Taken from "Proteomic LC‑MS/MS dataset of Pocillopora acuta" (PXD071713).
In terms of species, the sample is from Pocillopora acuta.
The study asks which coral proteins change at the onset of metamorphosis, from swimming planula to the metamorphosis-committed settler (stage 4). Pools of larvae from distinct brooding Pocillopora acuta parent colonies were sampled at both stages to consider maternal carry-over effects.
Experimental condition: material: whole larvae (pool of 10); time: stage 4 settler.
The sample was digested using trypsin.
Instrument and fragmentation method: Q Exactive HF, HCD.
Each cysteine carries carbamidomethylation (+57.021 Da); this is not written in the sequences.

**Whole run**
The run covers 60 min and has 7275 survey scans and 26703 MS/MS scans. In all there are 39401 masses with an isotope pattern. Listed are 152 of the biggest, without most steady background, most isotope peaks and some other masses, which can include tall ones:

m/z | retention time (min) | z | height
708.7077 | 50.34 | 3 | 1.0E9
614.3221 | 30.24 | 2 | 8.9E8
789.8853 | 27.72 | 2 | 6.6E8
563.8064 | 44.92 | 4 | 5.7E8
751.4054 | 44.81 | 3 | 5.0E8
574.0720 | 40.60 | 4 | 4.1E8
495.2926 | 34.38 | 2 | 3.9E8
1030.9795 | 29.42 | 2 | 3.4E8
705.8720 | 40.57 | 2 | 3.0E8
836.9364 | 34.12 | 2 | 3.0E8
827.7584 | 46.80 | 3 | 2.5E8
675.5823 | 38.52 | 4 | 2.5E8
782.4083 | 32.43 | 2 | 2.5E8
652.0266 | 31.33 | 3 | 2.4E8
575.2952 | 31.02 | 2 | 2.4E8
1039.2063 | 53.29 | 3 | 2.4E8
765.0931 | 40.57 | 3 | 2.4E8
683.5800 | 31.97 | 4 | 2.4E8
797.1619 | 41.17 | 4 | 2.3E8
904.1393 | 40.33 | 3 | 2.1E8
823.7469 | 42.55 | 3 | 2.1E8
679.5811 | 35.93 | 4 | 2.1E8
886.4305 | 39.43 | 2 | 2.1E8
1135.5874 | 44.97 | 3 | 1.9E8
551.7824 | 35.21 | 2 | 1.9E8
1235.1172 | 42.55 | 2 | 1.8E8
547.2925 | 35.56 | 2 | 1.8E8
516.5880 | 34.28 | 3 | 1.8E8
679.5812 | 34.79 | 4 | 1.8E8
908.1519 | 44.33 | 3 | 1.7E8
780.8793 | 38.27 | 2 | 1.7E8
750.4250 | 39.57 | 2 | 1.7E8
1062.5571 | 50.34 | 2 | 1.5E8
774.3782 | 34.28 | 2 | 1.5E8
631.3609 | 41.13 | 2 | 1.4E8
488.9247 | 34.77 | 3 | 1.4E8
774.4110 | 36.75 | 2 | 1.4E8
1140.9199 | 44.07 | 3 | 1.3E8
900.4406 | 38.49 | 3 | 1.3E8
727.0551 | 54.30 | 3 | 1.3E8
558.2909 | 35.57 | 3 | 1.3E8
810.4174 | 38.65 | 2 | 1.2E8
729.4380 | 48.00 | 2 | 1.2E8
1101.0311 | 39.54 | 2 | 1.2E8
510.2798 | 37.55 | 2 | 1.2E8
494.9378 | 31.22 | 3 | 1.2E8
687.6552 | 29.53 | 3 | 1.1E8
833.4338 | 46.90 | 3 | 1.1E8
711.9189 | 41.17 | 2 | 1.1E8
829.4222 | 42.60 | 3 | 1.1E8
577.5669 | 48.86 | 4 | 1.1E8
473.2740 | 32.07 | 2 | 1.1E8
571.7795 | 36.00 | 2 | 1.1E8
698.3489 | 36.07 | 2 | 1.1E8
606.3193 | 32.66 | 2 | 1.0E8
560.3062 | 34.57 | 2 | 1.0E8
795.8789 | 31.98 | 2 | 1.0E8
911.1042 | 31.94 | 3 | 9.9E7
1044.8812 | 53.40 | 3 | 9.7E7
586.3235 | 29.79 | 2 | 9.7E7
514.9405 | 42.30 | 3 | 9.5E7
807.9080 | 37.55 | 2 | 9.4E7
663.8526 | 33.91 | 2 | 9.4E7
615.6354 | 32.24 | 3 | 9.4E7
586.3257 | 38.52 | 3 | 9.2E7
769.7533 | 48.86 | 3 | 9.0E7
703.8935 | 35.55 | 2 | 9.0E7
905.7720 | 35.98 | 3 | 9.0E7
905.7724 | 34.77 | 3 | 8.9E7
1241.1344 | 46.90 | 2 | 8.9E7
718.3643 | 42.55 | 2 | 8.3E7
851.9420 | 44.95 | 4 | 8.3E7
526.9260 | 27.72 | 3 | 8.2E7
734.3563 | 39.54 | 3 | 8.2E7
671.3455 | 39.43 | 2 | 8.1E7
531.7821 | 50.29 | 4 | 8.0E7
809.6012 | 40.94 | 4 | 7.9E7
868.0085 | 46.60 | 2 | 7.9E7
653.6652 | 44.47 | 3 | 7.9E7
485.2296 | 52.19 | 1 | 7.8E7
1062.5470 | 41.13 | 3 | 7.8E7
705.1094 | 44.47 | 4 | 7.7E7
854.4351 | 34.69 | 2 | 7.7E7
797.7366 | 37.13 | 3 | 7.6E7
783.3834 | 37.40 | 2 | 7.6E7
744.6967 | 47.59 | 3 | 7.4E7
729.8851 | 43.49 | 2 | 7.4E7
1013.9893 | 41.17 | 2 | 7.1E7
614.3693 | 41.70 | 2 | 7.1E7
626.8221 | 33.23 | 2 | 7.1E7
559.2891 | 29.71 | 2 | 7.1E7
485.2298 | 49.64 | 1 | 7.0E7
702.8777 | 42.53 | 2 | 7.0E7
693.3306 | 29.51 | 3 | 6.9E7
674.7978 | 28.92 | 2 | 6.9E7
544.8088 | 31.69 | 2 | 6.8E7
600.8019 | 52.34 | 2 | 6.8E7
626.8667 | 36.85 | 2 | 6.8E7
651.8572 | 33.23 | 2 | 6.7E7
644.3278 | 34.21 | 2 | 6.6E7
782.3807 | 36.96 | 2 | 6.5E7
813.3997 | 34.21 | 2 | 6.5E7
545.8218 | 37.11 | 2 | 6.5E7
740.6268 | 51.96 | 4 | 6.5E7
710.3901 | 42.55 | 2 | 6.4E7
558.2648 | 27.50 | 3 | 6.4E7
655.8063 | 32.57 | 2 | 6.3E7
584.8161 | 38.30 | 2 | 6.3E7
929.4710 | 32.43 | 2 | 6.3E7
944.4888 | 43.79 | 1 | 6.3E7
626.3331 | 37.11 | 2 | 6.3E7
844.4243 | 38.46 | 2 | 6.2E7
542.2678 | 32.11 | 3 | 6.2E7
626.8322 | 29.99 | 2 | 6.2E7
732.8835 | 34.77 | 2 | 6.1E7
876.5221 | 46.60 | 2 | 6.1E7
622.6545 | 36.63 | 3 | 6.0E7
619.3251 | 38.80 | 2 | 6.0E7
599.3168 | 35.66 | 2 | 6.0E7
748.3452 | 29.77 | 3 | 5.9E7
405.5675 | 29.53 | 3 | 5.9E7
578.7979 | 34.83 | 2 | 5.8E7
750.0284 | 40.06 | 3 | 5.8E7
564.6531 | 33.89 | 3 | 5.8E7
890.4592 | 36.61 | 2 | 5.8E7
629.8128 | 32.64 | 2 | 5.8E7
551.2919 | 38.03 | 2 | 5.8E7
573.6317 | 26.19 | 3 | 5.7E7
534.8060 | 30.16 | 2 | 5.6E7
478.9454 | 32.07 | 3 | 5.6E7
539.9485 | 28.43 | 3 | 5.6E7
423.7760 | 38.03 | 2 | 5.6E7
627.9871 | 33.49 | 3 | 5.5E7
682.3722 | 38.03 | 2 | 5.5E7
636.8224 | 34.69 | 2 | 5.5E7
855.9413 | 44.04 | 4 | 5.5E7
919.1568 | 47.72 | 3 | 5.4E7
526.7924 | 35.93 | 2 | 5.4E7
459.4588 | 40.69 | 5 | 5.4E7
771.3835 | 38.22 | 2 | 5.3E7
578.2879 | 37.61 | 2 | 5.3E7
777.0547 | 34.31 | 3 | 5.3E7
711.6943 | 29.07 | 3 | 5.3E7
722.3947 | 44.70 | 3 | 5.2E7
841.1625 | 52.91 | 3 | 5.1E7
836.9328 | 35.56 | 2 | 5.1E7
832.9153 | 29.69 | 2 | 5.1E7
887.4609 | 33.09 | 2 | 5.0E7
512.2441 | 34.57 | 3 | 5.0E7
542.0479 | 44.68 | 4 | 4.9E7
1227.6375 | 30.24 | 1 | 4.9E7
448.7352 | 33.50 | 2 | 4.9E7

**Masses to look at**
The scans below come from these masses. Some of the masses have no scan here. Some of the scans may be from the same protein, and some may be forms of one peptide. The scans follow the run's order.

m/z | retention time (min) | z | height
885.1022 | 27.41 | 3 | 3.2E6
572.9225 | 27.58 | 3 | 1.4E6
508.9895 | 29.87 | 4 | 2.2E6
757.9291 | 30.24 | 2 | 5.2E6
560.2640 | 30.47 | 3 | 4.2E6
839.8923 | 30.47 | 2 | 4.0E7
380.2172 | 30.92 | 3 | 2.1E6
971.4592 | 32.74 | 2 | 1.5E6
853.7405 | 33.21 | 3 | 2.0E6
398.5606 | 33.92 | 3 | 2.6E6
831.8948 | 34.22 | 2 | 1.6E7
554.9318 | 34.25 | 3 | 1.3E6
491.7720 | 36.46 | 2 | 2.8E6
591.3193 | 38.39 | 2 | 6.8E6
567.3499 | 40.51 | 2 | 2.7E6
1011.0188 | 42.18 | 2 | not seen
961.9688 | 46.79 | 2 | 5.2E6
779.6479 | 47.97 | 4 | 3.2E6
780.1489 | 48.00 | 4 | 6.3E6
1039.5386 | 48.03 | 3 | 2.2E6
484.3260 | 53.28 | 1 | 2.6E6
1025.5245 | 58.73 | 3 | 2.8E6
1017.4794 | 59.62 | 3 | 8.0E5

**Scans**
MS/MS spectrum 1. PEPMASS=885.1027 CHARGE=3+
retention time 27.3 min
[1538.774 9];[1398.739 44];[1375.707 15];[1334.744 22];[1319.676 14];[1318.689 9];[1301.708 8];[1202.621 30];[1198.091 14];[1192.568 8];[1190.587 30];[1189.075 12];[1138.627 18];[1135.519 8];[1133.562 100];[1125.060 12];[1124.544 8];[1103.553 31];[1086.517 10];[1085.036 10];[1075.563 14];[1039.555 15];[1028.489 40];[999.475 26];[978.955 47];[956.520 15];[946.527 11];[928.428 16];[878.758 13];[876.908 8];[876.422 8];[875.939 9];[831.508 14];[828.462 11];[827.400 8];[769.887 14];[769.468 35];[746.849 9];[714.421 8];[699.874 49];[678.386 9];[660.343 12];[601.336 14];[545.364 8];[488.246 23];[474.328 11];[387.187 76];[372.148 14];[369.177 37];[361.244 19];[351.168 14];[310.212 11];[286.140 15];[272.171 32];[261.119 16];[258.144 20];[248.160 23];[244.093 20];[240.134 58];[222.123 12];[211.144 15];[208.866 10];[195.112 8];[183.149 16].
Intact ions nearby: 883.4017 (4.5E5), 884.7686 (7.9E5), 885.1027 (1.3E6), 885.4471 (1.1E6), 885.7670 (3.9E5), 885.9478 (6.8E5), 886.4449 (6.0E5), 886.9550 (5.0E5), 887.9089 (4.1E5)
Potential peptides: unknown

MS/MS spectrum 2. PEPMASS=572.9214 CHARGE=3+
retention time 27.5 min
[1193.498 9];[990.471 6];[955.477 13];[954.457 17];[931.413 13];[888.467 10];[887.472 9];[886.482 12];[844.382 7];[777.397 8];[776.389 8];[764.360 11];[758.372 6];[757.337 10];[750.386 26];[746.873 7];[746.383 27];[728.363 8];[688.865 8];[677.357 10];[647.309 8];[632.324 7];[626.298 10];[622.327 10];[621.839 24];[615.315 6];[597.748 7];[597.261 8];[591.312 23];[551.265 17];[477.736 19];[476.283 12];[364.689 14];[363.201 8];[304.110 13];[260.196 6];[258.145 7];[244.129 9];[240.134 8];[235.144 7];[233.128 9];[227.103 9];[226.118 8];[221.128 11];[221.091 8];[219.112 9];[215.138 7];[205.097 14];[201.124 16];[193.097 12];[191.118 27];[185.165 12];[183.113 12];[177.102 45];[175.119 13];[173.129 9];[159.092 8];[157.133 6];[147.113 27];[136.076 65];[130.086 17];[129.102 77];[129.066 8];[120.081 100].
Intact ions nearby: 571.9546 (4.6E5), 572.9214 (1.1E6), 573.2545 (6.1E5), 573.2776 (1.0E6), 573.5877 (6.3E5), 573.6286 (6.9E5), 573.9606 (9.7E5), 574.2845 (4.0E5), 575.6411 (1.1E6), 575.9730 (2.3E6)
Potential peptides: {"GFGYVDFSSHEESQK": 0.90}
Fragment ions: 120.081 [Imm-F]; 129.102 [y1-18]; 130.086 [y1-17]; 136.076 [Imm-Y]; 147.113 [y1]; 177.102 [a2]; 205.097 [b2]; 258.145 [y2-17]; 597.261 [y10^2+]; 757.337 [y6]; 844.382 [y7]; 931.413 [y8]; 1193.498 [y10]

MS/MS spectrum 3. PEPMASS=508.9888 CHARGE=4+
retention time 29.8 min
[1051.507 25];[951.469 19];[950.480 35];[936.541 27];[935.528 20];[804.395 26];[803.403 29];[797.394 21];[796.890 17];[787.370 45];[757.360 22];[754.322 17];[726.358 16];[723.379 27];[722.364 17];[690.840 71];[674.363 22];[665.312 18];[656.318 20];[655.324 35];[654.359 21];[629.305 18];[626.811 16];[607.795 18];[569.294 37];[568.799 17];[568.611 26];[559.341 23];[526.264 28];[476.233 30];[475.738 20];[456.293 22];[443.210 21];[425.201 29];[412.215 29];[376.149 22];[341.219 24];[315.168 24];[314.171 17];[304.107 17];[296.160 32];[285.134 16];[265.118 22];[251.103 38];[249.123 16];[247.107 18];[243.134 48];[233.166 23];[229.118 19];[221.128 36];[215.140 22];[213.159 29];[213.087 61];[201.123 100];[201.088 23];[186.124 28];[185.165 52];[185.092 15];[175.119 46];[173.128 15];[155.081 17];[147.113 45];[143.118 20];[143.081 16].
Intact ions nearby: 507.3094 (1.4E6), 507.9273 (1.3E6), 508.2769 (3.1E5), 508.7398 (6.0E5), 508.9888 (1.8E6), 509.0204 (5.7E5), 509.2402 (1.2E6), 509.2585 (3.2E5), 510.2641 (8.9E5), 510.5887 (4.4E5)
Potential peptides: {"EALEYPDYTFEDHFKK at M+1": 0.99}
Fragment ions: 147.113 [y1]; 201.088 [b2]; 296.160 [b3-18]; 314.171 [b3]; 376.149 [internal-YPD]; 425.201 [b4-18]; 443.210 [b4]; 475.738 [y7^2+]; 476.233 [y11^3+]; 526.264 [y8^2+]; 559.341 [y4]; 607.795 [y9^2+]; 665.312 [y10^2+]; 674.363 [y5]; 803.403 [y6]; 950.480 [y7]; 1051.507 [y8]

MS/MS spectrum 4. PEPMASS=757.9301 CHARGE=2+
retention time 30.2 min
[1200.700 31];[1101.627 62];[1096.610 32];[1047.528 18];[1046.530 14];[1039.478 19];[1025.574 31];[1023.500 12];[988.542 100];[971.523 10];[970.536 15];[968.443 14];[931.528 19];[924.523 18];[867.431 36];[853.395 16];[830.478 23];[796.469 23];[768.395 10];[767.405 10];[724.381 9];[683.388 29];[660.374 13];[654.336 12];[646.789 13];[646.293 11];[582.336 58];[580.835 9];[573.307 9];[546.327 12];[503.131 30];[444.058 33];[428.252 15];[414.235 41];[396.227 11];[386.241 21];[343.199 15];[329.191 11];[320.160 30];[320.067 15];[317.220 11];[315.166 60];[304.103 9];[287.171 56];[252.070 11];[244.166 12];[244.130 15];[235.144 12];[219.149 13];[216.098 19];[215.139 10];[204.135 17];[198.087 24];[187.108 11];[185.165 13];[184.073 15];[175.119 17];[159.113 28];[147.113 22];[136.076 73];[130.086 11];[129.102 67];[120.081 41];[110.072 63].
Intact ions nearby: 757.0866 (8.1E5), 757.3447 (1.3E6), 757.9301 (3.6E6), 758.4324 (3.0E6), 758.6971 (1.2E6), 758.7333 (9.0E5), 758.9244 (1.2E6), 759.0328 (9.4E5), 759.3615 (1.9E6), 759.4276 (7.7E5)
Potential peptides: {"ASGVVIGTGLNTQIGK": 0.99}
Fragment ions: 129.102 [y1-18]; 130.086 [y1-17]; 147.113 [y1]; 187.108 [y2-17]; 198.087 [b3-18]; 204.135 [y2]; 216.098 [b3]; 244.130 [internal-SGV]; 287.171 [a4]; 315.166 [b4]; 317.220 [y3]; 343.199 [internal-TQI]; 386.241 [a5]; 396.227 [b5-18]; 414.235 [b5]; 428.252 [y4-17]; 546.327 [y5]; 660.374 [y6]; 830.478 [y8]; 931.528 [y9]; 970.536 [y10-18]; 971.523 [y10-17]; 988.542 [y10]; 1101.627 [y11]; 1200.700 [y12]

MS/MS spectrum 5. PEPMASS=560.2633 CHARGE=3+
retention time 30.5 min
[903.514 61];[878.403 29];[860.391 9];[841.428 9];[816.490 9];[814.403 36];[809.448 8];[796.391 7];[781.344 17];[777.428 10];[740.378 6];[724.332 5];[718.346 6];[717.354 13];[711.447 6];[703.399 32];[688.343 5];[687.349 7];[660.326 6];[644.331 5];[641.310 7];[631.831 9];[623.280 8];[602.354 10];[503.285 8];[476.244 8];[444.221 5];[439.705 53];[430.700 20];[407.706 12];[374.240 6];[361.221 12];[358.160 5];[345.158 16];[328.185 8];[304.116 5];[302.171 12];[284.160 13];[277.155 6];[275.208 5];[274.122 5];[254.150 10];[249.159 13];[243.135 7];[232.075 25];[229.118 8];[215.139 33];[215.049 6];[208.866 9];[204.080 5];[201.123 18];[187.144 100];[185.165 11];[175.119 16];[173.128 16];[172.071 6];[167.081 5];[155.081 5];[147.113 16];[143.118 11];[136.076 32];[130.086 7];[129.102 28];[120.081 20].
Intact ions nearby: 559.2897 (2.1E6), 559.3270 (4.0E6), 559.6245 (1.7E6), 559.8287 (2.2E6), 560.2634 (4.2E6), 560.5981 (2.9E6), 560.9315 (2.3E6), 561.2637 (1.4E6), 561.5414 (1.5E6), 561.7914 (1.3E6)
Potential peptides: {"ACLVDLEPGTM(ox)DSVR": 0.99}
Fragment ions: 175.119 [y1]; 204.080 [a2]; 232.075 [b2]; 328.185 [internal-LVD]; 345.158 [b3]; 358.160 [internal-DLE]; 361.221 [y3]; 407.706 [y8-64^2+]; 430.700 [y8-18^2+]; 439.705 [y8^2+]; 476.244 [y4]; 623.280 [y5]; 660.326 [y6-64]; 717.354 [y7-64]; 724.332 [y6]; 781.344 [y7]; 814.403 [y8-64]; 860.391 [y8-18]; 878.403 [y8]
Probable co-eluting peptide: TLSITVENIK, charge 2, m/z 559.33; its peaks: 147.113 [y1]; 215.139 [b2]; 302.171 [b3]; 374.240 [y3]; 503.285 [y4]; 602.354 [y5]; 703.399 [y6]; 903.514 [y8]

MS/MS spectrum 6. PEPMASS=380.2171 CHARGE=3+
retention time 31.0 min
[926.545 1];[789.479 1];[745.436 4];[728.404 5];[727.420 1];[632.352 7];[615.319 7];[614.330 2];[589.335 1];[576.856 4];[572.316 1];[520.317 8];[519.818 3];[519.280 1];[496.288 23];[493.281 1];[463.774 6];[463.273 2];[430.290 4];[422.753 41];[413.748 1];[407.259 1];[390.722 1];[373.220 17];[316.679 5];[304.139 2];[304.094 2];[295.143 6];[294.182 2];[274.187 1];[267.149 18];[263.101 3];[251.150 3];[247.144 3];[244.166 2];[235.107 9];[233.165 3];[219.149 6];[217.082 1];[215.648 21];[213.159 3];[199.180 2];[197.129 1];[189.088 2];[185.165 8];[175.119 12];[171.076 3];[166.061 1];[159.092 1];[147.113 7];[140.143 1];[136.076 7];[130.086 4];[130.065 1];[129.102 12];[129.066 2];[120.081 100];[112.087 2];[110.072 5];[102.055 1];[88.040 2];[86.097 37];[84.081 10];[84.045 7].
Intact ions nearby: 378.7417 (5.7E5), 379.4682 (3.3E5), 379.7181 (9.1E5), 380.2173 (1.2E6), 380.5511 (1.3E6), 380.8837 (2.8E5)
Potential peptides: {"FFVLSDVRR": 0.99}
Fragment ions: 86.097 [Imm-L/I]; 88.040 [Imm-D]; 112.087 [Imm-R-17]; 120.081 [Imm-F]; 175.119 [y1]; 185.165 [internal-VL-28]; 213.159 [internal-VL]; 215.648 [y3^2+]; 219.149 [internal-FV-28]; 247.144 [internal-FV]; 267.149 [a2]; 295.143 [b2]; 316.679 [y5^2+]; 373.220 [y6^2+]; 413.748 [y7-18^2+]; 422.753 [y7^2+]; 430.290 [y3]; 496.288 [y8^2+]; 614.330 [y5-18]; 615.319 [y5-17]; 632.352 [y5]; 727.420 [y6-18]; 728.404 [y6-17]; 745.436 [y6]

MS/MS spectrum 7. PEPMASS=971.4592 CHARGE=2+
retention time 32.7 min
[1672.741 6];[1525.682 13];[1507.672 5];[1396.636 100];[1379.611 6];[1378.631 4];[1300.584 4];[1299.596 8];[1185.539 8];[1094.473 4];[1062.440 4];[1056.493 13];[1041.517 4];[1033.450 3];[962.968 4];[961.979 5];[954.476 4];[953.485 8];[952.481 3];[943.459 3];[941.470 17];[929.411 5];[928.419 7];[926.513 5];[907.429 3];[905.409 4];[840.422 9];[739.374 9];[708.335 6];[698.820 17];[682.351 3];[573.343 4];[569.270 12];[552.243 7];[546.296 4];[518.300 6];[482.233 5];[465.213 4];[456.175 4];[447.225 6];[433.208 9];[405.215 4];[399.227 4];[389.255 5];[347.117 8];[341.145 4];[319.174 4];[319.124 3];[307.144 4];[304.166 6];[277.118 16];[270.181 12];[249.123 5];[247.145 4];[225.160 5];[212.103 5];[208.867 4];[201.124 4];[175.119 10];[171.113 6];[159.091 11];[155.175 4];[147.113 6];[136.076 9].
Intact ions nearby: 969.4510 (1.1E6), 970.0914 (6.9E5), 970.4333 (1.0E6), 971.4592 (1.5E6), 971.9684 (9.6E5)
Potential peptides: {"IGVFEPNEDTTGLSYSGR": 0.99}
Fragment ions: 136.076 [Imm-Y]; 171.113 [b2]; 175.119 [y1]; 201.124 [internal-LS]; 212.103 [internal-PN]; 247.145 [internal-VF]; 249.123 [internal-FE-28]; 270.181 [b3]; 277.118 [internal-FE]; 304.166 [internal-GVF]; 319.174 [y3]; 341.145 [internal-EPN]; 433.208 [internal-GVFE]; 456.175 [internal-PNED]; 465.213 [y4-17]; 482.233 [y4]; 518.300 [a5]; 546.296 [b5]; 552.243 [y5-17]; 569.270 [y5]; 682.351 [y6]; 698.820 [y13^2+]; 739.374 [y7]; 840.422 [y8]; 941.470 [y9]; 1056.493 [y10]; 1185.539 [y11]; 1299.596 [y12]; 1378.631 [y13-18]; 1379.611 [y13-17]; 1396.636 [y13]; 1507.672 [y14-18]; 1525.682 [y14]; 1672.741 [y15]

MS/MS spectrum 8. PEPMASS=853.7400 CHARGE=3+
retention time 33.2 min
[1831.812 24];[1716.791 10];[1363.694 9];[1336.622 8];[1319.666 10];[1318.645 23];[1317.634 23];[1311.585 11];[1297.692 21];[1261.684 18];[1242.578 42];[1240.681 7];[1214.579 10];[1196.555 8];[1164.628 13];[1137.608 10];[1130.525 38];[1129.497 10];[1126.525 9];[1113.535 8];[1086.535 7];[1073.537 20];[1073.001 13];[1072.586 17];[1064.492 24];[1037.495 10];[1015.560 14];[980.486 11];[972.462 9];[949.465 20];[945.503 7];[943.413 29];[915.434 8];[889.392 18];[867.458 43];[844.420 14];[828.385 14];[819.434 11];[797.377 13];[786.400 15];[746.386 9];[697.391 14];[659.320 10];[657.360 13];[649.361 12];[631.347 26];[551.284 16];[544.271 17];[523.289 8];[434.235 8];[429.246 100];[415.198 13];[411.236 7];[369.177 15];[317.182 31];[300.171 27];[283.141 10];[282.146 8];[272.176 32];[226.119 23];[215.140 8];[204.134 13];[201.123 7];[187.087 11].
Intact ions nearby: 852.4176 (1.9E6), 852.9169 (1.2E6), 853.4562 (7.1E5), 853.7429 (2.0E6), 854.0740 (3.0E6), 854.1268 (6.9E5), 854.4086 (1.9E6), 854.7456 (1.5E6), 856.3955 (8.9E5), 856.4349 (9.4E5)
Potential peptides: {"LWDADENRLEPGVDYEIDPQGK": 0.99}
Fragment ions: 204.134 [y2]; 226.119 [internal-PQ]; 272.176 [a2]; 283.141 [internal-PQG]; 300.171 [b2]; 369.177 [internal-PGVD]; 411.236 [y4-18]; 415.198 [b3]; 429.246 [y4]; 544.271 [y5]; 657.360 [y6]; 659.320 [y12^2+]; 786.400 [y7]; 943.413 [b16-17^2+]; 949.465 [y8]; 1037.495 [y18^2+]; 1064.492 [y9]; 1073.001 [y19^2+]; 1113.535 [b9]; 1130.525 [y20^2+]; 1214.579 [a10]; 1242.578 [b10]; 1317.634 [y12]; 1318.645 [y12 M+1]

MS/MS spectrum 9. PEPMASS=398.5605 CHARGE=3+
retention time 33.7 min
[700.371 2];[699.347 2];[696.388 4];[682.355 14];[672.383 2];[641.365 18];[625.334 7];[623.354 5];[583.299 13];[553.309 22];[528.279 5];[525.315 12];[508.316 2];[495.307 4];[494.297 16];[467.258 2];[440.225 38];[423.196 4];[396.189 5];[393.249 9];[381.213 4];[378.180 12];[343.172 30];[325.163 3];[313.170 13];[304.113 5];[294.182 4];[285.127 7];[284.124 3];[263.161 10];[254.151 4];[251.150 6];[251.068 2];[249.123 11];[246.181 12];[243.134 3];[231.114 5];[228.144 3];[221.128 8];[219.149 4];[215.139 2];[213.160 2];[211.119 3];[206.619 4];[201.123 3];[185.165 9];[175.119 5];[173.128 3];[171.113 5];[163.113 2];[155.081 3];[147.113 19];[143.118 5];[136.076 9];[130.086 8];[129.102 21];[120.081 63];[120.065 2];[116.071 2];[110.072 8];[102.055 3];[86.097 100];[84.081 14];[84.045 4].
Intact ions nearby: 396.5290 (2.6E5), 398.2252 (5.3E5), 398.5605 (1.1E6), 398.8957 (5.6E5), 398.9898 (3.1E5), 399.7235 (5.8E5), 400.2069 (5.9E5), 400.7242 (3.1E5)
Potential peptides: {"ARDPLFTFVK": 0.99}
Fragment ions: 84.081 [Imm-K-17]; 86.097 [Imm-L/I]; 120.081 [Imm-F]; 129.102 [y1-18]; 130.086 [y1-17]; 147.113 [y1]; 211.119 [b2-17]; 221.128 [internal-FT-28]; 228.144 [b2]; 231.114 [internal-FT-18]; 246.181 [y2]; 249.123 [internal-FT]; 325.163 [b3-18]; 343.172 [b3]; 378.180 [internal-FTF-18]; 393.249 [y3]; 396.189 [internal-FTF]; 423.196 [b4-17]; 440.225 [b4]; 494.297 [y4]; 525.315 [a5]; 553.309 [b5]; 623.354 [y5-18]; 641.365 [y5]; 672.383 [a6]; 700.371 [b6]

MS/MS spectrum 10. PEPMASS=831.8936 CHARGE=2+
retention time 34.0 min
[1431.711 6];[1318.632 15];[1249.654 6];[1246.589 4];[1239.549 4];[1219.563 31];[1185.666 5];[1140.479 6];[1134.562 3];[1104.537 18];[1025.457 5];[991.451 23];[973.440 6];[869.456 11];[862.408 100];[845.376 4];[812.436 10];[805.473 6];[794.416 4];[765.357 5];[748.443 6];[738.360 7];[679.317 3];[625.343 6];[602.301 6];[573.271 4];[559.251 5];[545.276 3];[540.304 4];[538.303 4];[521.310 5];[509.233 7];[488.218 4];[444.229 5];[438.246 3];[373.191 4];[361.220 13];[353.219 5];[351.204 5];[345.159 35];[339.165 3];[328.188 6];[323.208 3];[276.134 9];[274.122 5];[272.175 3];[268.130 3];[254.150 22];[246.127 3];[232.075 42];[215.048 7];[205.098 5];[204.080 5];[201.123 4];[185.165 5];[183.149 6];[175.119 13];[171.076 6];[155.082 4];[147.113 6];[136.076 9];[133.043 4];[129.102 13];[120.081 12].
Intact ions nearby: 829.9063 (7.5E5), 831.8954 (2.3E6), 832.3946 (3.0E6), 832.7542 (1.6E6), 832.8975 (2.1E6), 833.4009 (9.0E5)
Relative to scan 5, the neutral mass is about 16.00 Da lighter. The peaks in common include that scan's b2, b3, y1 and y3. Moved by the same mass: that scan's y7 to 765.357, y8 to 862.408.
Potential peptides: {"ACLVDLEPGTMDSVR": 0.99}
Fragment ions: 133.043 [Imm-C(cam)]; 155.082 [internal-PG]; 175.119 [y1]; 204.080 [a2]; 232.075 [b2]; 246.127 [internal-CL-28]; 274.122 [internal-CL]; 328.188 [internal-LVD]; 345.159 [b3]; 361.220 [y3]; 373.191 [internal-CLV]; 444.229 [b4]; 488.218 [internal-CLVD]; 559.251 [b5]; 765.357 [y7]; 845.376 [y8-17]; 862.408 [y8]; 973.440 [y9-18]; 991.451 [y9]; 1104.537 [y10]; 1219.563 [y11]; 1318.632 [y12]; 1431.711 [y13]

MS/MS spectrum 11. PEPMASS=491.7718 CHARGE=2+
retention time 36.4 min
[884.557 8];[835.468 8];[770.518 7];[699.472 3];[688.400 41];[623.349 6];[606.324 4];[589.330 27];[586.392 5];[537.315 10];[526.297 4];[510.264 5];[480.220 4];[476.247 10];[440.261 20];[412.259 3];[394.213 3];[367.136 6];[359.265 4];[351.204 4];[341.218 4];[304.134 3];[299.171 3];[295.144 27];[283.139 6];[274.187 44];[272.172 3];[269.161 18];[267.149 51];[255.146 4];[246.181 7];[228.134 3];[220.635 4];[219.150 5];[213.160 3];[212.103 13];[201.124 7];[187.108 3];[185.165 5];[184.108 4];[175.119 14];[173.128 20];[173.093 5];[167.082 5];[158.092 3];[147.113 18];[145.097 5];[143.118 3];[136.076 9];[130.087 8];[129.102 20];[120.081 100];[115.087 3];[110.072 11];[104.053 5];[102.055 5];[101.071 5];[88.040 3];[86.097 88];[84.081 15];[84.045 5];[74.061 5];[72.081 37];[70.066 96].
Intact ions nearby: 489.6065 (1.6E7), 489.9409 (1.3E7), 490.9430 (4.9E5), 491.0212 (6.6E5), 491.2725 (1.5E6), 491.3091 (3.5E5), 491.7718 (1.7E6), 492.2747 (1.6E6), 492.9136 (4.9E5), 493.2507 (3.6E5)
Relative to scan 6, this peptide measures about 156.10 Da lighter. Shared peaks include scan 6's b2 and y1. Shifted by that mass: that scan's y3 to 274.187 (y2 here), y5 to 476.247 (y4 here), y6 to 589.330 (y5 here).
Potential peptides: {"FFVLSDVR": 0.99}
Fragment ions: 72.081 [Imm-V]; 86.097 [Imm-L/I]; 88.040 [Imm-D]; 120.081 [Imm-F]; 158.092 [y1-17]; 173.128 [internal-LS-28]; 175.119 [y1]; 185.165 [internal-VL-28]; 201.124 [internal-LS]; 213.160 [internal-VL]; 267.149 [a2]; 274.187 [y2]; 295.144 [b2]; 394.213 [b3]; 476.247 [y4]; 589.330 [y5]; 688.400 [y6]; 835.468 [y7]

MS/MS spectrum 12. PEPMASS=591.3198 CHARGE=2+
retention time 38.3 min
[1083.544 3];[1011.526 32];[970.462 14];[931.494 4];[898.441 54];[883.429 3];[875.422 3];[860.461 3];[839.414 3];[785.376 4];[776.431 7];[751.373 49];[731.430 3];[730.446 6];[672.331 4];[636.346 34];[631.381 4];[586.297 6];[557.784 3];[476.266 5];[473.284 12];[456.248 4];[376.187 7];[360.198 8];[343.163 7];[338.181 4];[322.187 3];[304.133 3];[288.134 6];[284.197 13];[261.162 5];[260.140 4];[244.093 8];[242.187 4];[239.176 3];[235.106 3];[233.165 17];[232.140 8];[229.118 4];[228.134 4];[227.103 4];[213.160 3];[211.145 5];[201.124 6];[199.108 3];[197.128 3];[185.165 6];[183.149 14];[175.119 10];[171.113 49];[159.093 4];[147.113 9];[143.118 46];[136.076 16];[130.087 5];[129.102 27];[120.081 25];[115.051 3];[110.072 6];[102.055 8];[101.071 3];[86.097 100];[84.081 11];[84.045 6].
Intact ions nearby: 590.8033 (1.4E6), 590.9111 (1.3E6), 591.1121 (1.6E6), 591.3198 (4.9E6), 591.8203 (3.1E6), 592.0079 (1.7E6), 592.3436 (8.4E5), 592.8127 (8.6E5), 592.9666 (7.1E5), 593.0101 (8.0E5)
Potential peptides: {"AVLFDYLQGR": 0.99}
Fragment ions: 84.045 [Imm-Q-17]; 86.097 [Imm-L/I]; 101.071 [Imm-Q]; 120.081 [Imm-F]; 136.076 [Imm-Y]; 143.118 [a2]; 171.113 [b2]; 175.119 [y1]; 185.165 [internal-VL-28]; 213.160 [internal-VL]; 232.140 [y2]; 233.165 [internal-LF-28]; 261.162 [internal-LF]; 284.197 [b3]; 360.198 [y3]; 376.187 [y6^2+]; 473.284 [y4]; 636.346 [y5]; 751.373 [y6]; 898.441 [y7]; 1011.526 [y8]

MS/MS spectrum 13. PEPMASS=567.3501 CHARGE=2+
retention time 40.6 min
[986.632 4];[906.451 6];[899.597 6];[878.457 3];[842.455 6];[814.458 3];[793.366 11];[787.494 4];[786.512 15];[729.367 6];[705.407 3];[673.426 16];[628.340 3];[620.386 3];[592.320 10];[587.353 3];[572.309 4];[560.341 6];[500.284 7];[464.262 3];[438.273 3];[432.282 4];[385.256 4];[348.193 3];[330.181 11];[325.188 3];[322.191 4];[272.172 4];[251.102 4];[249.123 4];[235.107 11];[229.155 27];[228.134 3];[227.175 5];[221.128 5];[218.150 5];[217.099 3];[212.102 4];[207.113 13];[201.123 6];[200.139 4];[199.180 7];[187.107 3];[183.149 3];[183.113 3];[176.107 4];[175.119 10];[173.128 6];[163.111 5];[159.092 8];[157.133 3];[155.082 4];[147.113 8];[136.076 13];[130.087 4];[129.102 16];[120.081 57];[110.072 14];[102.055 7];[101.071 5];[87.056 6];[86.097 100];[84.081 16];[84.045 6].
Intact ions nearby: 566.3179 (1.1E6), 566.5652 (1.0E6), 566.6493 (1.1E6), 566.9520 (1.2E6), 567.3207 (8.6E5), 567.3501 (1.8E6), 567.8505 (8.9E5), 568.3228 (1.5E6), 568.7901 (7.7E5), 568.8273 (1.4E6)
Potential peptides: {"FSILLQTIAK": 0.99}
Fragment ions: 84.045 [Imm-Q-17]; 84.081 [Imm-K-17]; 86.097 [Imm-L/I]; 101.071 [Imm-Q]; 120.081 [Imm-F]; 129.102 [y1-18]; 130.087 [y1-17]; 147.113 [y1]; 199.180 [internal-IL-28]; 200.139 [y2-18]; 201.123 [y2-17]; 207.113 [a2]; 217.099 [b2-18]; 218.150 [y2]; 227.175 [internal-IL]; 235.107 [b2]; 330.181 [b3-18]; 348.193 [b3]; 432.282 [y4]; 560.341 [y5]; 673.426 [y6]; 786.512 [y7]; 899.597 [y8]; 986.632 [y9]

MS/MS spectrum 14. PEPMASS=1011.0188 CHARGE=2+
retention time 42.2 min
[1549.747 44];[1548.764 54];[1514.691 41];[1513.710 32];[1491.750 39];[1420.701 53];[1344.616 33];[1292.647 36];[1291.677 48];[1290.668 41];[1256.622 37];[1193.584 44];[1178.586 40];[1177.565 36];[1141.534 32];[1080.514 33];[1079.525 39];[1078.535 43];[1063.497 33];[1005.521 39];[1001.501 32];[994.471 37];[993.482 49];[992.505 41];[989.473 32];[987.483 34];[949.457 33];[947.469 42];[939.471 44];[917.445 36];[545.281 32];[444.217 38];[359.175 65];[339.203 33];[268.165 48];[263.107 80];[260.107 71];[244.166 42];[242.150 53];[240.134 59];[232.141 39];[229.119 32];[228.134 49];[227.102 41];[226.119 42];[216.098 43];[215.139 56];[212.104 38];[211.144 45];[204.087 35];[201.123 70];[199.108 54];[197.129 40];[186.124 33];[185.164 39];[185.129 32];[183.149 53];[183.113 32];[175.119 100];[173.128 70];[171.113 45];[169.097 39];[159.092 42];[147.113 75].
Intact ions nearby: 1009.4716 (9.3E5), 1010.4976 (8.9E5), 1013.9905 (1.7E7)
Potential peptides: {"VCVIGAGPSGMSVLFHFNK at M+1": 0.80}
Fragment ions: 147.113 [y1]; 260.107 [b2]; 359.175 [b3]; 545.281 [y4]; 1001.501 [precursor-18^2+]; 1420.701 [y13]; 1491.750 [y14]; 1548.764 [y15]

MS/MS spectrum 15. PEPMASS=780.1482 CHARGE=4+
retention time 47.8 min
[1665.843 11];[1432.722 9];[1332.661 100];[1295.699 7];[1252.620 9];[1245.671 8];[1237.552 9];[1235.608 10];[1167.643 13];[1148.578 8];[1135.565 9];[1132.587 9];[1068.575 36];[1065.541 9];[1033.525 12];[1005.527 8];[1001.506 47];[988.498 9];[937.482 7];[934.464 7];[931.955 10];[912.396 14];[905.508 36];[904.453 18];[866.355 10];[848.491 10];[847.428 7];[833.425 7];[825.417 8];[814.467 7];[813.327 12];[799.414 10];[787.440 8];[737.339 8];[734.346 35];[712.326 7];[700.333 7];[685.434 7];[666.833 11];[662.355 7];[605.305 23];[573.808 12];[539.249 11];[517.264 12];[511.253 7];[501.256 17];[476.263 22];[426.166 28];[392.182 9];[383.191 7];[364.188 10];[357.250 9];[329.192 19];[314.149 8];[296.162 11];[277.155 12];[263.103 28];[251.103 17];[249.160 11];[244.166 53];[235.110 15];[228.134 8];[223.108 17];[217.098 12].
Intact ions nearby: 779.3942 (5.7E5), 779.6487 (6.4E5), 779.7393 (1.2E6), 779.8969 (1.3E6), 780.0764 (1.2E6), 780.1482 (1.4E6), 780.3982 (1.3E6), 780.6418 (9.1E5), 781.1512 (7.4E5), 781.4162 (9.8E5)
Potential peptides: {"FDYLIVATGHFSVPHVPSFPGIEEFPGR at M+2": 0.99}
Fragment ions: 235.110 [a2]; 249.160 [internal-YL-28]; 263.103 [b2]; 277.155 [internal-YL]; 329.192 [y3]; 392.182 [internal-DYL]; 426.166 [b3]; 476.263 [y4]; 501.256 [y9^2+]; 511.253 [a4]; 539.249 [b4]; 605.305 [y5]; 666.833 [y12^2+]; 734.346 [y6]; 833.425 [y15^2+]; 847.428 [y7]; 904.453 [y8]; 1001.506 [y9]; 1148.578 [y10]; 1235.608 [y11]; 1332.661 [y12]; 1432.722 [b13-18]; 1665.843 [y15]

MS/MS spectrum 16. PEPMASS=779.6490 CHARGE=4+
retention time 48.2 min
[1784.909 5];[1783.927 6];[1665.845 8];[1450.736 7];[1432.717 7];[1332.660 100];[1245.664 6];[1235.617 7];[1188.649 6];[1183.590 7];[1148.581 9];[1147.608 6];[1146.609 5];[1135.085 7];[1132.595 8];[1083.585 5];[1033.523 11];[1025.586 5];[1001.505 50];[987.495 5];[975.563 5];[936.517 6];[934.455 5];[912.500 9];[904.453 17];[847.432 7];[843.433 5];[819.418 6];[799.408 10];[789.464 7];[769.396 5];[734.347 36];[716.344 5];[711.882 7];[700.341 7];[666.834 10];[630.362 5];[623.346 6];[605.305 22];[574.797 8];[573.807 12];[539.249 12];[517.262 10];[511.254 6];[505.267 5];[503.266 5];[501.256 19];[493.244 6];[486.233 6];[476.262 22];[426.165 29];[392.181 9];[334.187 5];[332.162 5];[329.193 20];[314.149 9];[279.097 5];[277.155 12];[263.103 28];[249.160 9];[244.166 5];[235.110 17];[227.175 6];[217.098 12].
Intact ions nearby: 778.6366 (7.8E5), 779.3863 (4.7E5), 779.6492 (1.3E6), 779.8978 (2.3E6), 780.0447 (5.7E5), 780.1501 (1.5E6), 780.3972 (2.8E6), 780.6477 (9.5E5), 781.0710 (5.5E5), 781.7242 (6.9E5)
Potential peptides: {"FDYLIVATGHFSVPHVPSFPGIEEFPGR": 0.99}
Fragment ions: 227.175 [internal-LI]; 235.110 [a2]; 249.160 [internal-YL-28]; 263.103 [b2]; 277.155 [internal-YL]; 279.097 [internal-DY]; 314.149 [internal-PSF-18]; 329.193 [y3]; 332.162 [internal-PSF]; 334.187 [internal-VPH]; 392.181 [internal-DYL]; 426.165 [b3]; 476.262 [y4]; 486.233 [internal-PSFPG]; 501.256 [y9^2+]; 505.267 [internal-DYLI]; 511.254 [a4]; 539.249 [b4]; 574.797 [y10^2+]; 605.305 [y5]; 666.834 [y12^2+]; 734.347 [y6]; 847.432 [y7]; 904.453 [y8]; 1001.505 [y9]; 1135.085 [b21^2+]; 1148.581 [y10]; 1235.617 [y11]; 1332.660 [y12]; 1432.717 [b13-18]; 1450.736 [b13]; 1665.845 [y15]; 1783.927 [b16]

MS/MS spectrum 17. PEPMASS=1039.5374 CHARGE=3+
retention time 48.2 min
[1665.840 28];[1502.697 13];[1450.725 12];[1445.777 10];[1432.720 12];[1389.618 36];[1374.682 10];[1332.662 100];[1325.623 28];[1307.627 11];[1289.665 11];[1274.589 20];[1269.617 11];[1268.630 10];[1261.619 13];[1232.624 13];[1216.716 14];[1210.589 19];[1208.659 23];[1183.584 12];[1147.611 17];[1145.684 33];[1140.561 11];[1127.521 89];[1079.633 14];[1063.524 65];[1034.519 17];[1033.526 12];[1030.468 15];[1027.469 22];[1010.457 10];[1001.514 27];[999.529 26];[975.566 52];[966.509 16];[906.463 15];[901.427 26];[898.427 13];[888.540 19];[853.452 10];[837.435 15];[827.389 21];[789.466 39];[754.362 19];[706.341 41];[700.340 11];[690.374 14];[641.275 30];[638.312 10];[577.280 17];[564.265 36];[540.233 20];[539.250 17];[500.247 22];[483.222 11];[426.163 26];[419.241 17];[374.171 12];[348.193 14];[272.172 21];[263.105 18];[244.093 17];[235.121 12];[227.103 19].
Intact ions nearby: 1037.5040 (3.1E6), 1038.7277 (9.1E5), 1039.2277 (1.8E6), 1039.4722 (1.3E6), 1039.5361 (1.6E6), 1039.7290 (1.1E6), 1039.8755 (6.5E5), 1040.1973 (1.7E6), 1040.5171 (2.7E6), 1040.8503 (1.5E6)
Potential peptides: {"FDYLIVATGHFSVPHVPSFPGIEEFPGR at M+1": 0.65}
Fragment ions: 263.105 [b2]; 426.163 [b3]; 539.250 [b4]; 1001.514 [y9]; 1033.526 [precursor-17^3+]; 1232.624 [y23^2+]; 1332.662 [y12]; 1432.720 [b13-18]; 1450.725 [b13]; 1665.840 [y15]

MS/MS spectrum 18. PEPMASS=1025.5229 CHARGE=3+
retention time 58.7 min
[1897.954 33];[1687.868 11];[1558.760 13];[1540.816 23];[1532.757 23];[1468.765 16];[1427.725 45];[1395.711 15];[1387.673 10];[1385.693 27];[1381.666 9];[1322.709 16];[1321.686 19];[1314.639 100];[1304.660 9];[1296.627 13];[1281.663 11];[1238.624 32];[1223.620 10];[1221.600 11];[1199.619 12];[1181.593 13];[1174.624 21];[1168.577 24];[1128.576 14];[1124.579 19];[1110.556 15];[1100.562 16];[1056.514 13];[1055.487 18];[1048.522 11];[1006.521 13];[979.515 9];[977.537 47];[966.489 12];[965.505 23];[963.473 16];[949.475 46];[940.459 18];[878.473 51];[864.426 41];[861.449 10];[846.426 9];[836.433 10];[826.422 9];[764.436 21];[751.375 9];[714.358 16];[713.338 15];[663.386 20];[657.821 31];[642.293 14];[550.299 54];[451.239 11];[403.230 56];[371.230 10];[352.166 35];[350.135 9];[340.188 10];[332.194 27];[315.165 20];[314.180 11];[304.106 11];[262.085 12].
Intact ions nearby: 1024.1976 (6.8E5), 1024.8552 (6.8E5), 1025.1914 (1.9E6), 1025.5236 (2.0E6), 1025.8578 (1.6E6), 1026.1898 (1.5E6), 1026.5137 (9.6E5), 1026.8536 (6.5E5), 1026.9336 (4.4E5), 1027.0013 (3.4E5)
Potential peptides: {"LSIGLNDYSTLPELYNLLDNLAHESGGR": 0.99}
Fragment ions: 340.188 [internal-LPE]; 371.230 [b4]; 642.293 [y6]; 713.338 [y7]; 826.422 [y8]; 836.433 [y15^2+]; 940.459 [y9]; 949.475 [y17^2+]; 963.473 [b9]; 1055.487 [y10]; 1168.577 [y11]; 1181.593 [y21^2+]; 1281.663 [y12]; 1385.693 [b13-18]; 1395.711 [y13]; 1558.760 [y14]; 1897.954 [y17]

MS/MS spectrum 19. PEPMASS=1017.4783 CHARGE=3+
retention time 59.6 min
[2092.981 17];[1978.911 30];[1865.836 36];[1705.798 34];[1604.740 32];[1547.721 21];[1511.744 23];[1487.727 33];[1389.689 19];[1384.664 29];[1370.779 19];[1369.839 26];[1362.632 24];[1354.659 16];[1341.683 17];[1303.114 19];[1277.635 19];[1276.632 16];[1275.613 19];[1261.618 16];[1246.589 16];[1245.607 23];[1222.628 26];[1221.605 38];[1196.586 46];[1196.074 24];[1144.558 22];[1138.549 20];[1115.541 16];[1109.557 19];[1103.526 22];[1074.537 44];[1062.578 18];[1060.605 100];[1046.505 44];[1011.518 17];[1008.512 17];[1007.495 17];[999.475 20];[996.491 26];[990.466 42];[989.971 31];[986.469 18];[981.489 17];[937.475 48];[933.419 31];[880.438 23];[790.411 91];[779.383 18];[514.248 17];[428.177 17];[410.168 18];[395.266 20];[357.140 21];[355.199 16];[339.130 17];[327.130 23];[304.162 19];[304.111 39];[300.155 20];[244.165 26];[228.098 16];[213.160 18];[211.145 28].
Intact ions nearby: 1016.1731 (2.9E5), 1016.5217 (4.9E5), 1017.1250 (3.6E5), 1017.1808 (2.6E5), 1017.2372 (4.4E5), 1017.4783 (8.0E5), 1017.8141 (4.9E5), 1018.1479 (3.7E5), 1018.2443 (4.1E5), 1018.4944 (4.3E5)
Potential peptides: {"DGTTADVDAIILCTGYYFHFPFLEER": 0.99}
Fragment ions: 300.155 [internal-DAI]; 304.162 [y2]; 357.140 [b4-18]; 428.177 [b5-18]; 790.411 [y6]; 933.419 [y14^2+]; 937.475 [y7]; 989.971 [y15^2+]; 990.466 [y15^2+ M+1]; 1046.505 [y16^2+]; 1074.537 [y8]; 1138.549 [y18^2+]; 1196.074 [y19^2+]; 1221.605 [y9]; 1245.607 [y20^2+]; 1303.114 [y21^2+]; 1384.664 [y10]; 1547.721 [y11]; 1604.740 [y12]; 1705.798 [y13]; 1865.836 [y14]; 1978.911 [y15]

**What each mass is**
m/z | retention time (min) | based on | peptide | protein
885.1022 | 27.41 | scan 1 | unassigned | -
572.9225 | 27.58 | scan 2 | GFGYVDFSSHEESQK | Serine/arginine-rich splicing factor 2 (A0AAU9VS44)
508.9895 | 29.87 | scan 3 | EALEYPDYTFEDHFKK at M+1 | Flavin-containing monooxygenase (A0A3M6TX11)
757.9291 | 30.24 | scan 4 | ASGVVIGTGLNTQIGK | Small ribosomal subunit protein uS10 (A0AAU9XKU8)
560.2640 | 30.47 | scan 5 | ACLVDLEPGTM(ox)DSVR | Tubulin beta chain (A0AAU9VKQ1)
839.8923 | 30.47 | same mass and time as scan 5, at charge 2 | ACLVDLEPGTM(ox)DSVR | Tubulin beta chain (A0AAU9VKQ1)
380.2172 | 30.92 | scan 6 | FFVLSDVRR | Small ribosomal subunit protein uS10 (A0AAU9XKU8)
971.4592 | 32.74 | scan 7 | IGVFEPNEDTTGLSYSGR | Small ribosomal subunit protein uS10 (A0AAU9XKU8)
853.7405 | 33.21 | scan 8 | LWDADENRLEPGVDYEIDPQGK | Uridylate-specific endoribonuclease (A0AAU9WE99)
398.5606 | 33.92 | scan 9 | ARDPLFTFVK | Uridylate-specific endoribonuclease (A0AAU9WE99)
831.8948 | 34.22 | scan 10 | ACLVDLEPGTMDSVR | Tubulin beta chain (A0AAU9VKQ1)
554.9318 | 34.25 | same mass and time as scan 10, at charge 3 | ACLVDLEPGTMDSVR | Tubulin beta chain (A0AAU9VKQ1)
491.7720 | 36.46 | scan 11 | FFVLSDVR | Small ribosomal subunit protein uS10 (A0AAU9XKU8)
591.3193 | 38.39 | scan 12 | AVLFDYLQGR | Flavin-containing monooxygenase (A0A3M6TX11)
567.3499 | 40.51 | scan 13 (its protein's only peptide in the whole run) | FSILLQTIAK | Beta-galactosidase (A0A3M6US88) (rests on one peptide)
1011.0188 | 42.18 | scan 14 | VCVIGAGPSGMSVLFHFNK at M+1 (uncertain) | Flavin-containing monooxygenase (A0A3M6TX11), if the peptide is right
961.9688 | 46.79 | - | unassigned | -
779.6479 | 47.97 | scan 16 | FDYLIVATGHFSVPHVPSFPGIEEFPGR | Flavin-containing monooxygenase (A0A3M6TX11)
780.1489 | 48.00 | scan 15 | FDYLIVATGHFSVPHVPSFPGIEEFPGR at M+2 | Flavin-containing monooxygenase (A0A3M6TX11)
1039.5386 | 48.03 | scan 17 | FDYLIVATGHFSVPHVPSFPGIEEFPGR at M+1 (uncertain) | Flavin-containing monooxygenase (A0A3M6TX11), if the peptide is right
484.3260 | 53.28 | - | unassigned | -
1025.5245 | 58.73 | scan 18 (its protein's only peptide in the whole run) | LSIGLNDYSTLPELYNLLDNLAHESGGR | VWFA domain-containing protein (A0AAU9WSY0) (rests on one peptide)
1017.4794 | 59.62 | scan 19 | DGTTADVDAIILCTGYYFHFPFLEER | Flavin-containing monooxygenase (A0A3M6TX11)

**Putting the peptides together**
- Scans 3, 12, 15, 16 and 19: 4 peptides of Flavin-containing monooxygenase (pdam_00015598, A0A3M6TX11, Pocillopora damicornis). These scans cover residues 79-94, 103-112, 158-185 and 262-287 of its 451 residues. Scans 14 and 17 may belong here too.
- Scans 4, 6, 7 and 11: 4 peptides of Small ribosomal subunit protein uS10 (PMEA_00025312, A0AAU9XKU8, Pocillopora meandrina). These scans cover residues 337-352, 484-492 and 760-777 of its 1122 residues.
- Scans 8 and 9: 2 peptides of Uridylate-specific endoribonuclease (PMEA_00004045, A0AAU9WE99, Pocillopora meandrina). These scans cover residues 15-36 and 46-55 of its 267 residues.